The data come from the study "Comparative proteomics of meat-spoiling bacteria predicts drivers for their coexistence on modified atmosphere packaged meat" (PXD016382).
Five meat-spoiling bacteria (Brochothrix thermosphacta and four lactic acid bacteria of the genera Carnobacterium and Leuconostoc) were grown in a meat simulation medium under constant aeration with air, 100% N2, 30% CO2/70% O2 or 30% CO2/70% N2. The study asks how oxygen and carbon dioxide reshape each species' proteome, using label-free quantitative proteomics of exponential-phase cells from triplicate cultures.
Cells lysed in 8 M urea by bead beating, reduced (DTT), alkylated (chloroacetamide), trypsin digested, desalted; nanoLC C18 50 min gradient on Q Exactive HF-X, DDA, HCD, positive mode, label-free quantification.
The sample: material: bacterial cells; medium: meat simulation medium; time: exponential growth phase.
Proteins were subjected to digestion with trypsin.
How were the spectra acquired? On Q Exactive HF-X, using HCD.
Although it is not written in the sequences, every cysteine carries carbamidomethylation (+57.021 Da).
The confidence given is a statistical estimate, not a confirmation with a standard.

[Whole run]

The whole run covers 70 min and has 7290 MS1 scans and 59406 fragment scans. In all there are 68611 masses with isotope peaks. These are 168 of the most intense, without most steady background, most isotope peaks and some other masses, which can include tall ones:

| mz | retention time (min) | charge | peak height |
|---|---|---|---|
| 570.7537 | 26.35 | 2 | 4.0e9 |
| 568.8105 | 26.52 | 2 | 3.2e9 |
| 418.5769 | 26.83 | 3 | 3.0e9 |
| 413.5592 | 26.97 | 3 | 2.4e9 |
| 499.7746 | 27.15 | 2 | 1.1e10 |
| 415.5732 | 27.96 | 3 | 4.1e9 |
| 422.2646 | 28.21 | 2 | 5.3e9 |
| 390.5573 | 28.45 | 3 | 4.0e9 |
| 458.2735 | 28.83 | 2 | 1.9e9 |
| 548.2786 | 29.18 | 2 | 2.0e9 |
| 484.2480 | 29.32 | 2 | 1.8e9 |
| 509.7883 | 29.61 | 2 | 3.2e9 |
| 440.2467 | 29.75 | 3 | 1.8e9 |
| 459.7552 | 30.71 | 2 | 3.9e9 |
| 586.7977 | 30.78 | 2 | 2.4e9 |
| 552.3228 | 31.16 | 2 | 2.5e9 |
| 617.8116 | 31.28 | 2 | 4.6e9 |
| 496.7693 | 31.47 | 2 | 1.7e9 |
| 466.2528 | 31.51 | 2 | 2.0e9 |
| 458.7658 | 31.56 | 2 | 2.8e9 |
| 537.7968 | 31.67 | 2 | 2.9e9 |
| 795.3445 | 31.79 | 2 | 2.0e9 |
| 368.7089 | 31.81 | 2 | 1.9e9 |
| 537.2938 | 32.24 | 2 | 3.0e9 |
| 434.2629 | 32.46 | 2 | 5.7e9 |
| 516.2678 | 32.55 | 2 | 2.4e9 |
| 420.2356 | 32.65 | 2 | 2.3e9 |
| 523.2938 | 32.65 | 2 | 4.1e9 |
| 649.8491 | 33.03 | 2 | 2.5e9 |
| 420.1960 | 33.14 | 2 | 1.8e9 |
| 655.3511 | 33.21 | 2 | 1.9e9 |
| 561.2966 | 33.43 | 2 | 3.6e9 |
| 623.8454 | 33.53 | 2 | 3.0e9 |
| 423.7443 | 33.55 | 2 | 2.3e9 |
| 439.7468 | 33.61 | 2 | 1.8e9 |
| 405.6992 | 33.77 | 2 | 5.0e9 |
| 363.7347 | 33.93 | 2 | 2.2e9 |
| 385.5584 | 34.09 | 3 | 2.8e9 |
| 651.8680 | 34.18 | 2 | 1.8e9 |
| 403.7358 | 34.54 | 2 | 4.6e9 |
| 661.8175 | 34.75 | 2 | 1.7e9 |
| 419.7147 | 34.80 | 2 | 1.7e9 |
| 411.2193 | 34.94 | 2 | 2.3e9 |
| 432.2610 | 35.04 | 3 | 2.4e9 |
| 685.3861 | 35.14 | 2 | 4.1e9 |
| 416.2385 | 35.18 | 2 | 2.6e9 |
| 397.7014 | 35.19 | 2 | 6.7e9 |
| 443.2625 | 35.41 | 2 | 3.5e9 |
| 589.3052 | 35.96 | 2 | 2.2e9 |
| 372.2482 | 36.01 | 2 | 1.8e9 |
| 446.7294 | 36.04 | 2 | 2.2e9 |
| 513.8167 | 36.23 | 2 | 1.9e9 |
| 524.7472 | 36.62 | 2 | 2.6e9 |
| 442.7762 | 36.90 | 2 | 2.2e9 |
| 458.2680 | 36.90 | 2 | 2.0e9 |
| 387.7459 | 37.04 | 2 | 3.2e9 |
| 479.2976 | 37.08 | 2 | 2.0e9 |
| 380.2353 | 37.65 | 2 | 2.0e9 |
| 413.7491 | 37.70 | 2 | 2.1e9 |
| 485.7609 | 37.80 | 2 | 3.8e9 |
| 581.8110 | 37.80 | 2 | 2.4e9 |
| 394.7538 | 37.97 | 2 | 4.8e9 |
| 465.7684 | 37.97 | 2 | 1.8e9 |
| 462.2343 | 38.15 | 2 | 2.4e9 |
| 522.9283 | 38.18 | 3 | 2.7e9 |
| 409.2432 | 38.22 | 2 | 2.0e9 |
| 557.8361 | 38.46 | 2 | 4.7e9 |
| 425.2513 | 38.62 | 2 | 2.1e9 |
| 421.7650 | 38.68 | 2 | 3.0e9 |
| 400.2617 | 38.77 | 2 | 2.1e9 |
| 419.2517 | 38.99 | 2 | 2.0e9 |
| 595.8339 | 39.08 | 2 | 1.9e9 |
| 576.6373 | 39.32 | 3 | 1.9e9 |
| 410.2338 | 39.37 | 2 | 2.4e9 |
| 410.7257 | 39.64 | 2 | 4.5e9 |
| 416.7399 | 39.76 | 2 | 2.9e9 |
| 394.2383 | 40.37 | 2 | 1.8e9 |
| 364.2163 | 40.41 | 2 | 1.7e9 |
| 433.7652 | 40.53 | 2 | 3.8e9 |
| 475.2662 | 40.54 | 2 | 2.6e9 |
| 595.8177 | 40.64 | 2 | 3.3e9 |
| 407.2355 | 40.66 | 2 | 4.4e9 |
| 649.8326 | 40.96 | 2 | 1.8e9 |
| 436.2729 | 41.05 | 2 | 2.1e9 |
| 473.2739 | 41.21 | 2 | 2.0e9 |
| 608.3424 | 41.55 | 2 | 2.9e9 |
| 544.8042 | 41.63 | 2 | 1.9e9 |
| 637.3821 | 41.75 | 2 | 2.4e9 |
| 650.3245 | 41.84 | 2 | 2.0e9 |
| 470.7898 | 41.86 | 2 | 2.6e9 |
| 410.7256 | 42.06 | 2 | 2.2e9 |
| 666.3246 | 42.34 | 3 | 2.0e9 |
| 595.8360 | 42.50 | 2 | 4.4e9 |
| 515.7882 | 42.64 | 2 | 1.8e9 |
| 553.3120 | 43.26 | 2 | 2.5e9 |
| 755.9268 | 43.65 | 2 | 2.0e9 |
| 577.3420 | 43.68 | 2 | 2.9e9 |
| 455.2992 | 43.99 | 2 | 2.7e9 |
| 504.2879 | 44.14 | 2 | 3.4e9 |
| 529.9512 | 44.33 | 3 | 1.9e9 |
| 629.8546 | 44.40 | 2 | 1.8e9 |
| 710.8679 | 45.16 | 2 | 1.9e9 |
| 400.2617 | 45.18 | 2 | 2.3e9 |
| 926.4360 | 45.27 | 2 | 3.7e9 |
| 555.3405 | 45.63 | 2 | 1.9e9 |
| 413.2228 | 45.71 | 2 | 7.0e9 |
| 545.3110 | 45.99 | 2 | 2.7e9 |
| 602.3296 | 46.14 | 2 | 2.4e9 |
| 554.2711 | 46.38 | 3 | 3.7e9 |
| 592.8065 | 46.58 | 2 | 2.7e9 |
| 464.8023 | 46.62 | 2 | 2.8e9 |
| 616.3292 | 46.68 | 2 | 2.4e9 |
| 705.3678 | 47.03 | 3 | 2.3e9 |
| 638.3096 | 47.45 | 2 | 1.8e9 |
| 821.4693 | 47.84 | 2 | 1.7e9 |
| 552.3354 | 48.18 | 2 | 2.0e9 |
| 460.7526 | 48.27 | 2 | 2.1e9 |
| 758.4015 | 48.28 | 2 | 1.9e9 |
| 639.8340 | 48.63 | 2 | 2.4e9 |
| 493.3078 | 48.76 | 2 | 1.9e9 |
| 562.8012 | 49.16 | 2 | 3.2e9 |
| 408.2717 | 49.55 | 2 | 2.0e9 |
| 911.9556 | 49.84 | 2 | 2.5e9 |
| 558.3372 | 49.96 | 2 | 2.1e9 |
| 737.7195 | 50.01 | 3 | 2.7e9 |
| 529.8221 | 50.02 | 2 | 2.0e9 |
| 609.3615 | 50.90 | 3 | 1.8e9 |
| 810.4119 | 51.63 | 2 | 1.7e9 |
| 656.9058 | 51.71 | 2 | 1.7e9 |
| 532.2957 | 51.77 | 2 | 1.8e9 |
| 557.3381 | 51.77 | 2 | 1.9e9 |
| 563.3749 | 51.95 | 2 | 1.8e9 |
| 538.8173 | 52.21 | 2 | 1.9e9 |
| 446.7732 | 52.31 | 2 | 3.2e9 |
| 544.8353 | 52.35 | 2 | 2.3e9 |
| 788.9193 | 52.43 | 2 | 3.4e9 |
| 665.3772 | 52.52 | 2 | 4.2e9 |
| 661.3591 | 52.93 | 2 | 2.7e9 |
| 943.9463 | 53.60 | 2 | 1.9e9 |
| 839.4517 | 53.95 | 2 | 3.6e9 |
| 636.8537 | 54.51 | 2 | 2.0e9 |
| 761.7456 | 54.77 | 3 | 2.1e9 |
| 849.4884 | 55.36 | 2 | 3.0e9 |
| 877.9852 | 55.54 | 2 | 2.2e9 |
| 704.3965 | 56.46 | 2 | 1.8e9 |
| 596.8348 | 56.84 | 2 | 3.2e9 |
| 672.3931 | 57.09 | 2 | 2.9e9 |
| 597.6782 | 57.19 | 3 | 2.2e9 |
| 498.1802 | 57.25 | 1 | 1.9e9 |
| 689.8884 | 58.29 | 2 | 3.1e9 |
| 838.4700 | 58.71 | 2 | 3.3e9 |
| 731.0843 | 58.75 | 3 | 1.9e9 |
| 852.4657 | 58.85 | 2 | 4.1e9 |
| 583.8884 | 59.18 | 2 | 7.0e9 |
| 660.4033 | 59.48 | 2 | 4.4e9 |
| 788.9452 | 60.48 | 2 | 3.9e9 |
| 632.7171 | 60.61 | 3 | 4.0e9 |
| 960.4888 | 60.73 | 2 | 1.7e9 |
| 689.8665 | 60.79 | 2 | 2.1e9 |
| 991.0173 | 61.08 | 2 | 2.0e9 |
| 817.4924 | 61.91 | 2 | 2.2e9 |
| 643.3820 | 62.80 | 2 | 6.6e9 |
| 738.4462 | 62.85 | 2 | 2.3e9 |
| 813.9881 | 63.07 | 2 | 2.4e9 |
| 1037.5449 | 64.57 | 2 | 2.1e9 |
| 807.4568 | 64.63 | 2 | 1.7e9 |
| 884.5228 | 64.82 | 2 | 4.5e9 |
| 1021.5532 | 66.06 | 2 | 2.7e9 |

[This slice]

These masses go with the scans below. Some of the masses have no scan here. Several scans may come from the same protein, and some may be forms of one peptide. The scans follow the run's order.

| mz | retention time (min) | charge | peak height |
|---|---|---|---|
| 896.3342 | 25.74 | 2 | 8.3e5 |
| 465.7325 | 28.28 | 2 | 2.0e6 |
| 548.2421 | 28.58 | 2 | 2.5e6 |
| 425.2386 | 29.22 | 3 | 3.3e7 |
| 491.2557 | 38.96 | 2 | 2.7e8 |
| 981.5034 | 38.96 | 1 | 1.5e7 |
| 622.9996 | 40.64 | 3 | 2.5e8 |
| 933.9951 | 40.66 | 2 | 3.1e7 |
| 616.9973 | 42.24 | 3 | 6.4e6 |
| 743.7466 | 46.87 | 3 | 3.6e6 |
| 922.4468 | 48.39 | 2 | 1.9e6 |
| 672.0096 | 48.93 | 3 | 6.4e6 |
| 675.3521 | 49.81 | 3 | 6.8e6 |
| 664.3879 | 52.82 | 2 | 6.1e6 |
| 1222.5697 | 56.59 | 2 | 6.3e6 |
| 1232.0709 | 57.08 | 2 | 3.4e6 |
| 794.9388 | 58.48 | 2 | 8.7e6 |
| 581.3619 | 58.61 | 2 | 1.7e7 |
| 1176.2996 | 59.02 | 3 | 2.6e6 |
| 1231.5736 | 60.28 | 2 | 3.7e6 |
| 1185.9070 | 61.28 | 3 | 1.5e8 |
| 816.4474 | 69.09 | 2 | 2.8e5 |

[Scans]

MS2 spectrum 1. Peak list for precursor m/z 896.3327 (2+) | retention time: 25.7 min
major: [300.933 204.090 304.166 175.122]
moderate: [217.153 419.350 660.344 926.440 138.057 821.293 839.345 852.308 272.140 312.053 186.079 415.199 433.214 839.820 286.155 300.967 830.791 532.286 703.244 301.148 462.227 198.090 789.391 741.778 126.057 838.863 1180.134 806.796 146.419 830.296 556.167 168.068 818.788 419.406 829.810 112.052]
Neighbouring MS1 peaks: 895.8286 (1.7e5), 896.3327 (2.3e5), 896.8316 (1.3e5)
Top hit: no reliable match

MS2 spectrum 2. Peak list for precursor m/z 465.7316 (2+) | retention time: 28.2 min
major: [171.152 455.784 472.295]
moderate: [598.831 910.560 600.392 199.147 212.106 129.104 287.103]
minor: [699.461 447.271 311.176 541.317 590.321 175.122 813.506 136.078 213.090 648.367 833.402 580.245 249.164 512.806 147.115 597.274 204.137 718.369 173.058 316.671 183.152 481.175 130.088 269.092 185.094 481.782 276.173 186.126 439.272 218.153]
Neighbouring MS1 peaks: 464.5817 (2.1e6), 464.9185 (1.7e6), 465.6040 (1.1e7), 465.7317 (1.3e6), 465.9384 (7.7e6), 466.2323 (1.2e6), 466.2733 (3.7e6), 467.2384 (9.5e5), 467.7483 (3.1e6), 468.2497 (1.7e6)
Top hit: PDIEEEAK
Match probability: 60%
Other possibilities: none
Source protein: Small ribosomal subunit protein bS6 (rpsF, A0A1D2L7S2), if the peptide is right
Peaks accounted for: 129.104 -> y1-H2O, 130.088 -> y1-NH3, 147.115 -> y1, 185.094 -> a2, 213.090 -> b2, 218.153 -> y2, 718.369 -> y6, 833.402 -> y7

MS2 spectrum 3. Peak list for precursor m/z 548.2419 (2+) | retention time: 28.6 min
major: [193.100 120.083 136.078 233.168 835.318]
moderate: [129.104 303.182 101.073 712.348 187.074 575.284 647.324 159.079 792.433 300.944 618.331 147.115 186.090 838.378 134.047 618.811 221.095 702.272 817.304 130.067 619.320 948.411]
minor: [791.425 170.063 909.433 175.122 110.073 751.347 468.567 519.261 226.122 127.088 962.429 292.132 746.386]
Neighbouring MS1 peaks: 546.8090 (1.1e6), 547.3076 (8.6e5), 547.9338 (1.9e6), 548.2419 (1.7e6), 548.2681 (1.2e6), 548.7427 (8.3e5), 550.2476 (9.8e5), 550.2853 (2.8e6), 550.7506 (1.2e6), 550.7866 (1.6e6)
Top hit: DAASGQEFDR
Match probability: 40%
Other possibilities: none
Source protein: Small ribosomal subunit protein bS6 (rpsF, A0A1D2L7S2), if the peptide is right
Peaks accounted for: 120.083 -> imm F, 159.079 -> a2, 175.122 -> y1, 187.074 -> b2, 751.347 -> y6, 838.378 -> y7, 962.429 -> y9-H2O

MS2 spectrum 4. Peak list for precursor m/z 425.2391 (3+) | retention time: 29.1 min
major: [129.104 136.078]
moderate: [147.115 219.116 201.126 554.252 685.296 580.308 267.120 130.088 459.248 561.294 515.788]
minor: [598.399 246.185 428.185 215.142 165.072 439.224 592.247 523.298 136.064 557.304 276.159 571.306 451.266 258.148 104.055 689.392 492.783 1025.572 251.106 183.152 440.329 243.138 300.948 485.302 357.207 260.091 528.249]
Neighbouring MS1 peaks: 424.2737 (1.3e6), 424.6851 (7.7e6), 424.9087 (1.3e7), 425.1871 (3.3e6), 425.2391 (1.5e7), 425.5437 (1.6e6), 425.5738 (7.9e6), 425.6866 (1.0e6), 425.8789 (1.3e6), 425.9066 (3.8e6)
Top hit: DLKPMKADEVK
Match probability: 99%
Other possibilities: none
Source protein: Butanediol dehydrogenase (bdhA, A0A1D2L4Z9)
Peaks accounted for: 104.055 -> imm M, 129.104 -> y1-H2O, 130.088 -> y1-NH3, 147.115 -> y1, 201.126 -> a2, 246.185 -> y2, 357.207 -> b6²⁺, 459.248 -> y8²⁺, 523.298 -> y9²⁺, 561.294 -> y5, 689.392 -> y6

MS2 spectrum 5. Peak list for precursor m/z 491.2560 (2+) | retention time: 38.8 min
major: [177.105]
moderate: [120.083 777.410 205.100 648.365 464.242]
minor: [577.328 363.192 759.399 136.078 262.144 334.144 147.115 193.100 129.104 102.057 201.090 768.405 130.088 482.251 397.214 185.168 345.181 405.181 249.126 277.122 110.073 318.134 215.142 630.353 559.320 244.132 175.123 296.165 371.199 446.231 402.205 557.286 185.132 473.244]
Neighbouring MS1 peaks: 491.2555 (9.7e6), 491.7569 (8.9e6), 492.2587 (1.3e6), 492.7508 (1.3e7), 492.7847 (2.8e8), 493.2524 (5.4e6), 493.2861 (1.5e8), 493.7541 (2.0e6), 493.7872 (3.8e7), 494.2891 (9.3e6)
Top hit: GFEALTTDK
Match probability: 99%
Other possibilities: none
Source protein: Butanediol dehydrogenase (bdhA, A0A1D2L4Z9)
Peaks accounted for: 102.057 -> imm E, 120.083 -> imm F, 129.104 -> y1-H2O, 130.088 -> y1-NH3, 147.115 -> y1, 177.105 -> a2, 185.132 -> internal AL, 201.090 -> internal EA, 205.100 -> b2, 215.142 -> internal LT, 244.132 -> y2-H2O, 249.126 -> internal FE-CO, 262.144 -> y2, 277.122 -> internal FE, 318.134 -> internal TTD, 334.144 -> b3, 345.181 -> y3-H2O, 363.192 -> y3, 405.181 -> b4, 446.231 -> y4-H2O, 464.242 -> y4, 482.251 -> precursor-H2O²⁺, 559.320 -> y5-H2O, 577.328 -> y5, 630.353 -> y6-H2O, 648.365 -> y6, 759.399 -> y7-H2O, 777.410 -> y7

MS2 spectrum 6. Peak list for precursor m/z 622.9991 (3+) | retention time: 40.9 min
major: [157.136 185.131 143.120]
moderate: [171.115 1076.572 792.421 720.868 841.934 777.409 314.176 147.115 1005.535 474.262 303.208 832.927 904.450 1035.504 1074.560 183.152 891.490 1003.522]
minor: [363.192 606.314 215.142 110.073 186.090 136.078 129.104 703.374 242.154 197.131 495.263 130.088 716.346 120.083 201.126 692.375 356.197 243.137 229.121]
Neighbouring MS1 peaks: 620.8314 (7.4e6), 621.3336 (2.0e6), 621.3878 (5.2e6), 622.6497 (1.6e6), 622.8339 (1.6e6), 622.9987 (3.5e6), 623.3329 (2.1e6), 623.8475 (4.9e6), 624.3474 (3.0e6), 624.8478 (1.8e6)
Top hit: ALELGATHAVNSGEVDGVK
Match probability: 99%
Other possibilities: none
Source protein: Butanediol dehydrogenase (bdhA, A0A1D2L4Z9)
Peaks accounted for: 110.073 -> imm H, 129.104 -> y1-H2O, 130.088 -> y1-NH3, 147.115 -> y1, 157.136 -> a2, 185.131 -> b2, 201.126 -> internal EV-CO, 215.142 -> internal LE-CO, 229.121 -> internal EV, 243.137 -> internal LE, 303.208 -> y3, 314.176 -> b3, 606.314 -> y12²⁺, 703.374 -> y7, 720.868 -> y15²⁺, 777.409 -> y16²⁺, 832.927 -> y17-H2O²⁺, 841.934 -> y17²⁺, 904.450 -> y9, 1003.522 -> y10, 1074.560 -> y11
Probable second peptide in the scan: AVANVNTTISEK [z=2] - 171.115 -> b2, 242.154 -> b3, 356.197 -> b4, 363.192 -> y3, 792.421 -> y7, 891.490 -> y8, 1005.535 -> y9, 1076.572 -> y10

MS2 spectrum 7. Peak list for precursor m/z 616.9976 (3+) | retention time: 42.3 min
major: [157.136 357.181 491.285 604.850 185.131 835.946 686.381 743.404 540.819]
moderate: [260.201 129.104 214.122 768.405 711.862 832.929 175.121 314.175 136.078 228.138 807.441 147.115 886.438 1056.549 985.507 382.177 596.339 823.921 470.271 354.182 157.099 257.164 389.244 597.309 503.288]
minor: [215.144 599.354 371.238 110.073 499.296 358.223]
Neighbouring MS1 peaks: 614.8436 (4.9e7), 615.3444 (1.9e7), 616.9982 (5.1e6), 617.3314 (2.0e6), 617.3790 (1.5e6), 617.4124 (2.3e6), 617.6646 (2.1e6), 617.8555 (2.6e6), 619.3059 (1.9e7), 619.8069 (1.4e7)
Against scan 6, the neutral mass is about 18.00 Da lighter. Recurring here: scan 6's b2, b3 and y1. Shifted by that mass, divided by the ion's charge: that scan's y9 to 886.438, y10 to 985.507, y11 to 1056.549, y12²⁺ to 597.309, y15²⁺ to 711.862.
Top hit: ALELGATHAVNSGEVD[Dehydrated]GVK
Match probability: 80%
Other possibilities: none
Source protein: Butanediol dehydrogenase (bdhA, A0A1D2L4Z9), if the peptide is right
Peaks accounted for: 110.073 -> imm H, 129.104 -> y1-H2O, 147.115 -> y1, 157.136 -> a2, 185.131 -> b2, 314.175 -> b3, 499.296 -> y5, 597.309 -> y12²⁺, 711.862 -> y15²⁺, 768.405 -> y16²⁺, 823.921 -> y17-H2O²⁺, 832.929 -> y17²⁺, 886.438 -> y9, 985.507 -> y10, 1056.549 -> y11

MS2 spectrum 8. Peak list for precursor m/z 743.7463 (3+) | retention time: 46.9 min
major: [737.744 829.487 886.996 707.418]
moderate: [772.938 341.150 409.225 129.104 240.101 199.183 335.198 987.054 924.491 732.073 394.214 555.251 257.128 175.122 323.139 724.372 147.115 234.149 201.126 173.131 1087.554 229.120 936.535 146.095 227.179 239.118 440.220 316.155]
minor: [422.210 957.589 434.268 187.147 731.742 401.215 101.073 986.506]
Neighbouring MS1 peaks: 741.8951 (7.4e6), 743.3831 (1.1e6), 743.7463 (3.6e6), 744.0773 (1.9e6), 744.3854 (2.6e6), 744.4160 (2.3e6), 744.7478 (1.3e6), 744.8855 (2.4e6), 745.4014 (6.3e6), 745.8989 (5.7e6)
Top hit: QQTVDLMGTGQLKPQGIVTSK
Match probability: 99%
Other possibilities: none
Source protein: Butanediol dehydrogenase (bdhA, A0A1D2L4Z9)
Peaks accounted for: 101.073 -> a1, 129.104 -> y1-H2O, 147.115 -> y1, 173.131 -> internal TV-CO, 201.126 -> internal TV, 229.120 -> internal DL, 234.149 -> y2, 239.118 -> b2-H2O, 240.101 -> b2-NH3, 257.128 -> b2, 316.155 -> internal TVD, 335.198 -> y3, 341.150 -> b3-NH3, 434.268 -> y4, 440.220 -> b4-NH3, 555.251 -> b5-NH3, 707.418 -> y14²⁺, 737.744 -> precursor-H2O³⁺, 772.938 -> y15²⁺, 829.487 -> y8, 886.996 -> y17²⁺, 936.535 -> y18²⁺, 957.589 -> y9, 987.054 -> y19²⁺

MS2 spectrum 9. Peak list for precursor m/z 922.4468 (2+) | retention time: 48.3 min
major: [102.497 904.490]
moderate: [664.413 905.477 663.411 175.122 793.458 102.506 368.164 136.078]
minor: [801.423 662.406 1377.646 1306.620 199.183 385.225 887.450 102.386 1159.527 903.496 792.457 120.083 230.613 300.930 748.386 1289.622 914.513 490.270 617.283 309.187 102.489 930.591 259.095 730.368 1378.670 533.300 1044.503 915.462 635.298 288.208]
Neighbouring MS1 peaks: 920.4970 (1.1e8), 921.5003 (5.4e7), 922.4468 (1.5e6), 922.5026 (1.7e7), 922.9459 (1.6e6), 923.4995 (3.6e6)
Top hit: FGYVAFDENPDVQNTK
Match probability: 90%
Other possibilities: none
Source protein: Lipoprotein (CNY62_11720, A0A1D2LD85)
Peaks accounted for: 120.083 -> imm F, 136.078 -> imm Y, 368.164 -> b3, 490.270 -> y4, 801.423 -> y7, 915.462 -> y8, 1044.503 -> y9, 1159.527 -> y10, 1306.620 -> y11, 1377.646 -> y12

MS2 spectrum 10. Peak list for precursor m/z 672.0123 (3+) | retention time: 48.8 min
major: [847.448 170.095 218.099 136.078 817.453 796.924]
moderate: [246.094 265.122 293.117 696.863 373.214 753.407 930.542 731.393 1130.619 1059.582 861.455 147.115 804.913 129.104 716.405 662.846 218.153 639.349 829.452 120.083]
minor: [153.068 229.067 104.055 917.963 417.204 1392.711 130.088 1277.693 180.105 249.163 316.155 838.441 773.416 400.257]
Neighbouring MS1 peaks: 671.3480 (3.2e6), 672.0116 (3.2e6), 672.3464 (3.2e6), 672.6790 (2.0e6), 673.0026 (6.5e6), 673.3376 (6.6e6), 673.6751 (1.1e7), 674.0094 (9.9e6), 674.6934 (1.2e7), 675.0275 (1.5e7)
Top hit: YEIM[Oxidation]YIVRPDIEEEAK
Match probability: 90%
Other possibilities: none
Source protein: Small ribosomal subunit protein bS6 (rpsF, A0A1D2L7S2)
Peaks accounted for: 104.055 -> imm M, 129.104 -> y1-H2O, 130.088 -> y1-NH3, 136.078 -> imm Y, 147.115 -> y1, 218.153 -> y2, 265.122 -> a2, 293.117 -> b2, 417.204 -> y7²⁺, 696.863 -> b11-NH3²⁺, 731.393 -> y12²⁺, 804.913 -> y13²⁺, 829.452 -> y14-CH4SO²⁺, 861.455 -> y14²⁺, 1392.711 -> b11-NH3

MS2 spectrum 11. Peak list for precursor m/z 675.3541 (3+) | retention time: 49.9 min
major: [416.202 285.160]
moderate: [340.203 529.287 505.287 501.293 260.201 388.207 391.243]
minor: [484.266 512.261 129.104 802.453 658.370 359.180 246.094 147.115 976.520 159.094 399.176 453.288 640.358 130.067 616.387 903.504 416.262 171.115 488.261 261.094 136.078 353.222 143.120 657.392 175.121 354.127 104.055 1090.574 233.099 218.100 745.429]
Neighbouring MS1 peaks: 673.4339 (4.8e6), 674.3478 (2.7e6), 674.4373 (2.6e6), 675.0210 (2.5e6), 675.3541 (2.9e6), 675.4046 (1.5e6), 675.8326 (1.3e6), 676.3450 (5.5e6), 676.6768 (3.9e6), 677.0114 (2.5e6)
Top hit: unassigned

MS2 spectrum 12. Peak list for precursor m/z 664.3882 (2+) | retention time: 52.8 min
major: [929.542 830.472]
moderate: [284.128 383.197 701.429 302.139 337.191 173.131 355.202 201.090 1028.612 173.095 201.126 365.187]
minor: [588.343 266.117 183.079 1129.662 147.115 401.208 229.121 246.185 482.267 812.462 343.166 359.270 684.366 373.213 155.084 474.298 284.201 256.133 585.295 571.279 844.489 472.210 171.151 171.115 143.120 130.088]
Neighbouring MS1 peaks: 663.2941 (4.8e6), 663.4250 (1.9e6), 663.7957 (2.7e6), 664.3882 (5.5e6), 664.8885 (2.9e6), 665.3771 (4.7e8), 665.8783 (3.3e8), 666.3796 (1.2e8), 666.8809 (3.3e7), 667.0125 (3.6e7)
Top hit: GILAEGAEVIEVK
Match probability: 75%
Other possibilities: none
Source protein: Small ribosomal subunit protein bS6 (rpsF, A0A1D2L7S2), if the peptide is right
Peaks accounted for: 130.088 -> y1-NH3, 143.120 -> a2, 147.115 -> y1, 171.115 -> b2, 246.185 -> y2, 284.201 -> b3, 844.489 -> y8

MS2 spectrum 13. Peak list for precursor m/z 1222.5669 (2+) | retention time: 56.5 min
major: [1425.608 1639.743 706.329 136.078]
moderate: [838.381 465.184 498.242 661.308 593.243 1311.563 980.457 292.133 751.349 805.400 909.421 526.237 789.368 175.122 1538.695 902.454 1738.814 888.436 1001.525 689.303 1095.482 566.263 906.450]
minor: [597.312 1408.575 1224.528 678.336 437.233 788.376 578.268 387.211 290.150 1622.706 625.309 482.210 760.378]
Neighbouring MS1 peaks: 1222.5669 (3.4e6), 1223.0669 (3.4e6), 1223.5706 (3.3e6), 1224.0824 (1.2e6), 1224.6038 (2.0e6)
Top hit: D[Dehydrated]GFYQLVTINSEDAASGQEFDR
Match probability: 85%
Other possibilities: none
Source protein: Small ribosomal subunit protein bS6 (rpsF, A0A1D2L7S2)
Peaks accounted for: 136.078 -> imm Y, 175.122 -> y1, 290.150 -> y2, 292.133 -> internal YQ, 465.184 -> b4, 566.263 -> y4, 593.243 -> b5, 678.336 -> a6, 689.303 -> b6-NH3, 706.329 -> b6, 751.349 -> y6, 788.376 -> b7-NH3, 805.400 -> b7, 838.381 -> y7, 888.436 -> b8-H2O, 906.450 -> b8, 909.421 -> y8, 980.457 -> y9, 1001.525 -> b9-H2O, 1095.482 -> y10, 1224.528 -> y11, 1311.563 -> y12, 1408.575 -> y13-NH3, 1425.608 -> y13, 1538.695 -> y14, 1622.706 -> y15-NH3, 1639.743 -> y15, 1738.814 -> y16

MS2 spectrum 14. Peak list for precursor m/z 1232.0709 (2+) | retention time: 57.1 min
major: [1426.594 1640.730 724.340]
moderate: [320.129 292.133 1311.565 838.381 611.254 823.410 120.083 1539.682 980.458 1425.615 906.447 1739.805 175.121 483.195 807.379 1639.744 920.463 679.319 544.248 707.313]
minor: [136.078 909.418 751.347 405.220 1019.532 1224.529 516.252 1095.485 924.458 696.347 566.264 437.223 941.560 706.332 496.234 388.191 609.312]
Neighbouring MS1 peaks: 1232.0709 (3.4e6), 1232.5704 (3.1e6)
Compared with scan 13, this peptide measures about 19.01 Da heavier. Recurring here: scan 13's y4, y6, y7, y8, y9, y10, y11 and y12.
Top hit: DGFYQLVTIN[Deamidated]SEDAASGQEFDR
Match probability: 99%
Other possibilities: none
Source protein: Small ribosomal subunit protein bS6 (rpsF, A0A1D2L7S2)
Peaks accounted for: 120.083 -> imm F, 136.078 -> imm Y, 175.121 -> y1, 292.133 -> a3, 320.129 -> b3, 405.220 -> internal YQL, 437.223 -> y3, 483.195 -> b4, 566.264 -> y4, 611.254 -> b5, 696.347 -> a6, 706.332 -> b6-H2O, 707.313 -> b6-NH3, 724.340 -> b6, 751.347 -> y6, 823.410 -> b7, 838.381 -> y7, 906.447 -> b8-H2O, 909.418 -> y8, 924.458 -> b8, 980.458 -> y9, 1019.532 -> b9-H2O, 1095.485 -> y10, 1224.529 -> y11, 1311.565 -> y12, 1426.594 -> y13, 1539.682 -> y14, 1640.730 -> y15, 1739.805 -> y16

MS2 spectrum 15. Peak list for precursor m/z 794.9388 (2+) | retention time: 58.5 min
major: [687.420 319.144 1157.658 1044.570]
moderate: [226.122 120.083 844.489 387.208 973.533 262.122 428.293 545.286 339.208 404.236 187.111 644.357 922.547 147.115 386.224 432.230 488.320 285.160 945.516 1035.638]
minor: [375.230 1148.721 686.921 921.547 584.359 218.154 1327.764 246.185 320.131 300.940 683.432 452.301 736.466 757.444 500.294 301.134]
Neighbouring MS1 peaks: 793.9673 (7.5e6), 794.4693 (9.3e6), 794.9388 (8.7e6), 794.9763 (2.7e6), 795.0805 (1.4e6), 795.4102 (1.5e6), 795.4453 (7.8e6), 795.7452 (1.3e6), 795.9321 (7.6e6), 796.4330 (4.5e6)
Top hit: FNGILAEGAEVIEVK
Match probability: 90%
Other possibilities: none
Source protein: Small ribosomal subunit protein bS6 (rpsF, A0A1D2L7S2)
Peaks accounted for: 120.083 -> imm F, 147.115 -> y1, 246.185 -> y2, 262.122 -> b2, 285.160 -> internal NGI, 301.134 -> b3-H2O, 319.144 -> b3, 375.230 -> y3, 404.236 -> a4, 432.230 -> b4, 844.489 -> y8, 973.533 -> y9, 1044.570 -> y10, 1157.658 -> y11, 1327.764 -> y13

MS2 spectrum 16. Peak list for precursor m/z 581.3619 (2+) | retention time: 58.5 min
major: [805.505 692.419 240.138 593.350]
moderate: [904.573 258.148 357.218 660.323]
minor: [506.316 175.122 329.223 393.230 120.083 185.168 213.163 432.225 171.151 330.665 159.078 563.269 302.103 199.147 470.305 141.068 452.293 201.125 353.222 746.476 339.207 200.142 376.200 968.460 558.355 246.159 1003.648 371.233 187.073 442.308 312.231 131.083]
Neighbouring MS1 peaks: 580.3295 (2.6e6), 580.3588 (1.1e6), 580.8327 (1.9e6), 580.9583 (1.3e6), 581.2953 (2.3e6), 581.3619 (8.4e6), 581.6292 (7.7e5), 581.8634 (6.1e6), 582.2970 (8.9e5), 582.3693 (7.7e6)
Top hit: GTVVIVSIFAR
Match probability: 99%
Other possibilities: none
Source protein: Butanediol dehydrogenase (bdhA, A0A1D2L4Z9)
Peaks accounted for: 120.083 -> imm F, 131.083 -> a2, 141.068 -> b2-H2O, 159.078 -> b2, 171.151 -> internal VV-CO, 175.122 -> y1, 185.168 -> internal VI-CO, 199.147 -> internal VV, 201.125 -> internal TV, 213.163 -> internal VI, 240.138 -> b3-H2O, 246.159 -> y2, 258.148 -> b3, 312.231 -> internal VVI, 329.223 -> a4, 339.207 -> b4-H2O, 357.218 -> b4, 376.200 -> y3-NH3, 393.230 -> y3, 442.308 -> a5, 452.293 -> b5-H2O, 470.305 -> b5, 506.316 -> y4, 593.350 -> y5, 692.419 -> y6, 805.505 -> y7, 904.573 -> y8, 1003.648 -> y9

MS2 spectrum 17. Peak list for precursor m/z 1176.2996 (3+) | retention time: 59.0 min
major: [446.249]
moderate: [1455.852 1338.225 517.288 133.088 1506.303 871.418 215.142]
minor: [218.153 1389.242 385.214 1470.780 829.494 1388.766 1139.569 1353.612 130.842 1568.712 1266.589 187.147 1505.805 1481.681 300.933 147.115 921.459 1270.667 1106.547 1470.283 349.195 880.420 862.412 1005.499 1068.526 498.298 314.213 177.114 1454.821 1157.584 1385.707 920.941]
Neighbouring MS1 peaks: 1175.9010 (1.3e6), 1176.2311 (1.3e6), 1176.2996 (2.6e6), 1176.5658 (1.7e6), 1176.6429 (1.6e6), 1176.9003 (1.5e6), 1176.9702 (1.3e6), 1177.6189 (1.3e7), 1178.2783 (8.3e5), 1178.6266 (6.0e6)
Top hit: LTSTIAYTPTTFQQTVDLMGTGQLKPQGIVTSK selected as M+1
Match probability: 35%
Other possibilities: LTSTIAYTPTTFQ[Deamidated]QTVDLMGTGQLKPQGIVTSK [5%]; LTSTIAYTPTTFQQ[Deamidated]TVDLMGTGQLKPQGIVTSK [5%]; LTSTIAYTPTTFQQTVDLMGTGQ[Deamidated]LKPQGIVTSK [5%]
Source protein: Butanediol dehydrogenase (bdhA, A0A1D2L4Z9), if the peptide is right
Peaks accounted for under the best match: 147.115 -> y1, 187.147 -> a2, 215.142 -> b2, 385.214 -> b4-H2O, 498.298 -> b5-H2O, 829.494 -> y8, 1338.225 -> y25²⁺, 1470.283 -> y27²⁺, 1470.780 -> y27²⁺ iso1, 1505.805 -> y28²⁺, 1506.303 -> y28²⁺ iso1

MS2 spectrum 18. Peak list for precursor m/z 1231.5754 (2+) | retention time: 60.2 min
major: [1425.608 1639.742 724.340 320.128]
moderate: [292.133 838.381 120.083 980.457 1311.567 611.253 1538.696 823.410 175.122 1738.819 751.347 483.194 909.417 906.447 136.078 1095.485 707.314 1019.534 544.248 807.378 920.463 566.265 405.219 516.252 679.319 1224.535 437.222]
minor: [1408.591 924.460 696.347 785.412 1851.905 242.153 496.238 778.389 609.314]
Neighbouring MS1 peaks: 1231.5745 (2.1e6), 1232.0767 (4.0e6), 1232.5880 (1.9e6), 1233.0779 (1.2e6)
Against scan 14, this peptide measures about 0.99 Da lighter. The peaks in common include that scan's y4, y6, y7, y8, y9, y10, y11 and y12. Moved by the same mass: that scan's y13 to 1425.608, y14 to 1538.696, y15 to 1639.742, y16 to 1738.819.
Top hit: DGFYQLVTINSEDAASGQEFDR
Match probability: 99%
Other possibilities: none
Source protein: Small ribosomal subunit protein bS6 (rpsF, A0A1D2L7S2)
Peaks accounted for: 120.083 -> imm F, 136.078 -> imm Y, 175.122 -> y1, 242.153 -> internal QL, 292.133 -> a3, 320.128 -> b3, 405.219 -> internal YQL, 437.222 -> y3, 483.194 -> b4, 566.265 -> y4, 611.253 -> b5, 696.347 -> a6, 707.314 -> b6-NH3, 724.340 -> b6, 751.347 -> y6, 823.410 -> b7, 838.381 -> y7, 906.447 -> b8-H2O, 909.417 -> y8, 924.460 -> b8, 980.457 -> y9, 1019.534 -> b9-H2O, 1095.485 -> y10, 1224.535 -> y11, 1311.567 -> y12, 1408.591 -> y13-NH3, 1425.608 -> y13, 1538.696 -> y14, 1639.742 -> y15, 1738.819 -> y16, 1851.905 -> y17

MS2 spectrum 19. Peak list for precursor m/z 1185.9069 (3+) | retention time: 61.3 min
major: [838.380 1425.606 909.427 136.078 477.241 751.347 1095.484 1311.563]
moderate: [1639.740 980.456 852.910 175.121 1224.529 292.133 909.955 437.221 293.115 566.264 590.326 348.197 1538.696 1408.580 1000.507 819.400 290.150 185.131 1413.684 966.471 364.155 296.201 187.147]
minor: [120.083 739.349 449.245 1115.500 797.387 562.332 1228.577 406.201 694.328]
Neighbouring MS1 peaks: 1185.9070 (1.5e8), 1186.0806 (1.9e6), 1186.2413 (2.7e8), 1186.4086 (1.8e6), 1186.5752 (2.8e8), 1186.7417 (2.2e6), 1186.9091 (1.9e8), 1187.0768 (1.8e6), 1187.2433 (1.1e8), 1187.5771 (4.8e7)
Relative to scan 18, the neutral mass is about 1093.56 Da heavier. Recurring here: scan 18's y7, y9, y10, y11, y12, y13, y14 and y15. Moved by the same mass: that scan's b3 to 1413.684 (b12 here).
Top hit: LAYEINDFKDGFYQLVTINSEDAASGQEFDR
Match probability: 99%
Other possibilities: none
Source protein: Small ribosomal subunit protein bS6 (rpsF, A0A1D2L7S2)
Peaks accounted for: 120.083 -> imm F, 136.078 -> imm Y, 175.121 -> y1, 185.131 -> b2, 290.150 -> y2, 292.133 -> internal YQ, 293.115 -> internal YE, 348.197 -> b3, 364.155 -> internal AYE, 406.201 -> internal YEI, 437.221 -> y3, 449.245 -> a4, 477.241 -> b4, 562.332 -> a5, 566.264 -> y4, 590.326 -> b5, 694.328 -> y5, 751.347 -> y6, 819.400 -> b7, 838.380 -> y7, 852.910 -> b14²⁺, 966.471 -> b8, 980.456 -> y9, 1000.507 -> b17-H2O²⁺, 1095.484 -> y10, 1224.529 -> y11, 1311.563 -> y12, 1408.580 -> y13-NH3, 1413.684 -> b12, 1425.606 -> y13, 1538.696 -> y14, 1639.740 -> y15

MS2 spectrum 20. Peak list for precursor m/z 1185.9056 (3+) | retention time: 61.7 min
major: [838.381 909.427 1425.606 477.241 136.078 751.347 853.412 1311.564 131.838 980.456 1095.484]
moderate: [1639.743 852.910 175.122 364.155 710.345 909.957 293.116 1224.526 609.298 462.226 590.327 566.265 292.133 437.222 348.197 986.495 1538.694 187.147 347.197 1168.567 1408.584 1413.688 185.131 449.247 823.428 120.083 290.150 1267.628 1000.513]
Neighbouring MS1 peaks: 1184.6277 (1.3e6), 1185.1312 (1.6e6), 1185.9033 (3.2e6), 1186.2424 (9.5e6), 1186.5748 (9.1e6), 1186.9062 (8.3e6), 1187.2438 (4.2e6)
The same precursor as scan 19 and at about the same time. Shared peaks include scan 19's y7, y9, y10, y11, y12, y13, y14 and y15.
Top hit: LAYEINDFKDGFYQLVTINSEDAASGQEFDR
Match probability: 99%
Other possibilities: none
Source protein: Small ribosomal subunit protein bS6 (rpsF, A0A1D2L7S2)
Peaks accounted for: 120.083 -> imm F, 136.078 -> imm Y, 175.122 -> y1, 185.131 -> b2, 290.150 -> y2, 292.133 -> internal YQ, 293.116 -> internal YE, 348.197 -> b3, 364.155 -> internal AYE, 437.222 -> y3, 449.247 -> a4, 477.241 -> b4, 566.265 -> y4, 590.327 -> b5, 751.347 -> y6, 838.381 -> y7, 852.910 -> b14²⁺, 853.412 -> b14²⁺ iso1, 909.427 -> y8, 980.456 -> y9, 1000.513 -> b17-H2O²⁺, 1095.484 -> y10, 1224.526 -> y11, 1311.564 -> y12, 1408.584 -> y13-NH3, 1413.688 -> b12, 1425.606 -> y13, 1538.694 -> y14, 1639.743 -> y15

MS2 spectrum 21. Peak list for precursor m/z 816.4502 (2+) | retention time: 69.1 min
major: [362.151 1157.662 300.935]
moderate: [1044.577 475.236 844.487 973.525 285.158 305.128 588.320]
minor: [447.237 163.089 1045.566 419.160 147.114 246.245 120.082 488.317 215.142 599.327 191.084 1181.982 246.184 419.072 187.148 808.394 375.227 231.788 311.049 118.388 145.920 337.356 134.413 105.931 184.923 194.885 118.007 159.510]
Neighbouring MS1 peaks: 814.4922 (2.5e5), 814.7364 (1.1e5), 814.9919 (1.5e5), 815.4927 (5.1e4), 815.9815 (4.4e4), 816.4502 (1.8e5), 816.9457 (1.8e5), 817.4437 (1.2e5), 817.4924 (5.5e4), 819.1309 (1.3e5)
Against scan 15, the neutral mass is about 43.02 Da heavier. Recurring here: that scan's y1, y2, y3, y8, y9, y10 and y11.
Top hit: [Carbamyl]-FNGILAEGAEVIEVK
Match probability: 90%
Other possibilities: none
Source protein: Small ribosomal subunit protein bS6 (rpsF, A0A1D2L7S2)
Peaks accounted for: 120.082 -> imm F, 147.114 -> y1, 163.089 -> a1, 191.084 -> b1, 246.184 -> y2, 285.158 -> internal NGI, 305.128 -> b2, 362.151 -> b3, 375.227 -> y3, 475.236 -> b4, 488.317 -> y4, 588.320 -> b5, 844.487 -> y8, 973.525 -> y9, 1044.577 -> y10, 1157.662 -> y11

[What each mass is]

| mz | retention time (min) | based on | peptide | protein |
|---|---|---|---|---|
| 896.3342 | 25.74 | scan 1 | unassigned | - |
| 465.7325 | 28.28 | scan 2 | PDIEEEAK (uncertain) | rpsF, if the peptide is right |
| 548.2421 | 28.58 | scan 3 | DAASGQEFDR (only a guess) | rpsF, if the peptide is right |
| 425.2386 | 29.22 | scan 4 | DLKPMKADEVK | bdhA |
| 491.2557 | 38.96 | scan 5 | GFEALTTDK | bdhA |
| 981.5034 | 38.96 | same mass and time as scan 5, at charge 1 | GFEALTTDK | bdhA |
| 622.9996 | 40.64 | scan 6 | ALELGATHAVNSGEVDGVK | bdhA |
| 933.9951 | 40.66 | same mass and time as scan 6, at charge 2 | ALELGATHAVNSGEVDGVK | bdhA |
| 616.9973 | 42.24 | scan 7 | ALELGATHAVNSGEVD[Dehydrated]GVK (uncertain) | bdhA, if the peptide is right |
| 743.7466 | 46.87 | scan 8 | QQTVDLMGTGQLKPQGIVTSK | bdhA |
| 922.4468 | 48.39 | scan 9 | FGYVAFDENPDVQNTK | Lipoprotein (A0A1D2LD85) |
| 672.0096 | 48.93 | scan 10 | YEIM[Oxidation]YIVRPDIEEEAK | rpsF |
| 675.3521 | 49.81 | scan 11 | unassigned | - |
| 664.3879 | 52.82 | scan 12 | GILAEGAEVIEVK (uncertain) | rpsF, if the peptide is right |
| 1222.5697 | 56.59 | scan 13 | D[Dehydrated]GFYQLVTINSEDAASGQEFDR | rpsF |
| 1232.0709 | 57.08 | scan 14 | DGFYQLVTIN[Deamidated]SEDAASGQEFDR | rpsF |
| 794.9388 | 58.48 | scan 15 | FNGILAEGAEVIEVK | rpsF |
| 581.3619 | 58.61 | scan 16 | GTVVIVSIFAR | bdhA |
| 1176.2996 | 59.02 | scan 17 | LTSTIAYTPTTFQQTVDLMGTGQLKPQGIVTSK selected as M+1 (only a guess) | bdhA, if the peptide is right |
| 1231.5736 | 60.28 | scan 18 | DGFYQLVTINSEDAASGQEFDR | rpsF |
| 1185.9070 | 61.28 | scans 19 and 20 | LAYEINDFKDGFYQLVTINSEDAASGQEFDR | rpsF |
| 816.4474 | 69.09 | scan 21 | [Carbamyl]-FNGILAEGAEVIEVK | rpsF |

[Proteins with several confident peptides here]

- Scans 4, 5, 6, 8 and 16: 5 peptides of Butanediol dehydrogenase (bdhA, A0A1D2L4Z9). These scans cover residues 18-28, 208-226, 260-270, 298-318 and 328-336 of its 349 residues. Scans 7 and 17 may belong here too.
- Scans 10, 13, 14, 15, 18, 19, 20 and 21: 4 peptides of Small ribosomal subunit protein bS6 (rpsF, A0A1D2L7S2). These scans cover residues 4-19, 26-40 and 47-77 of its 96 residues. Scans 2, 3 and 12 may belong here too.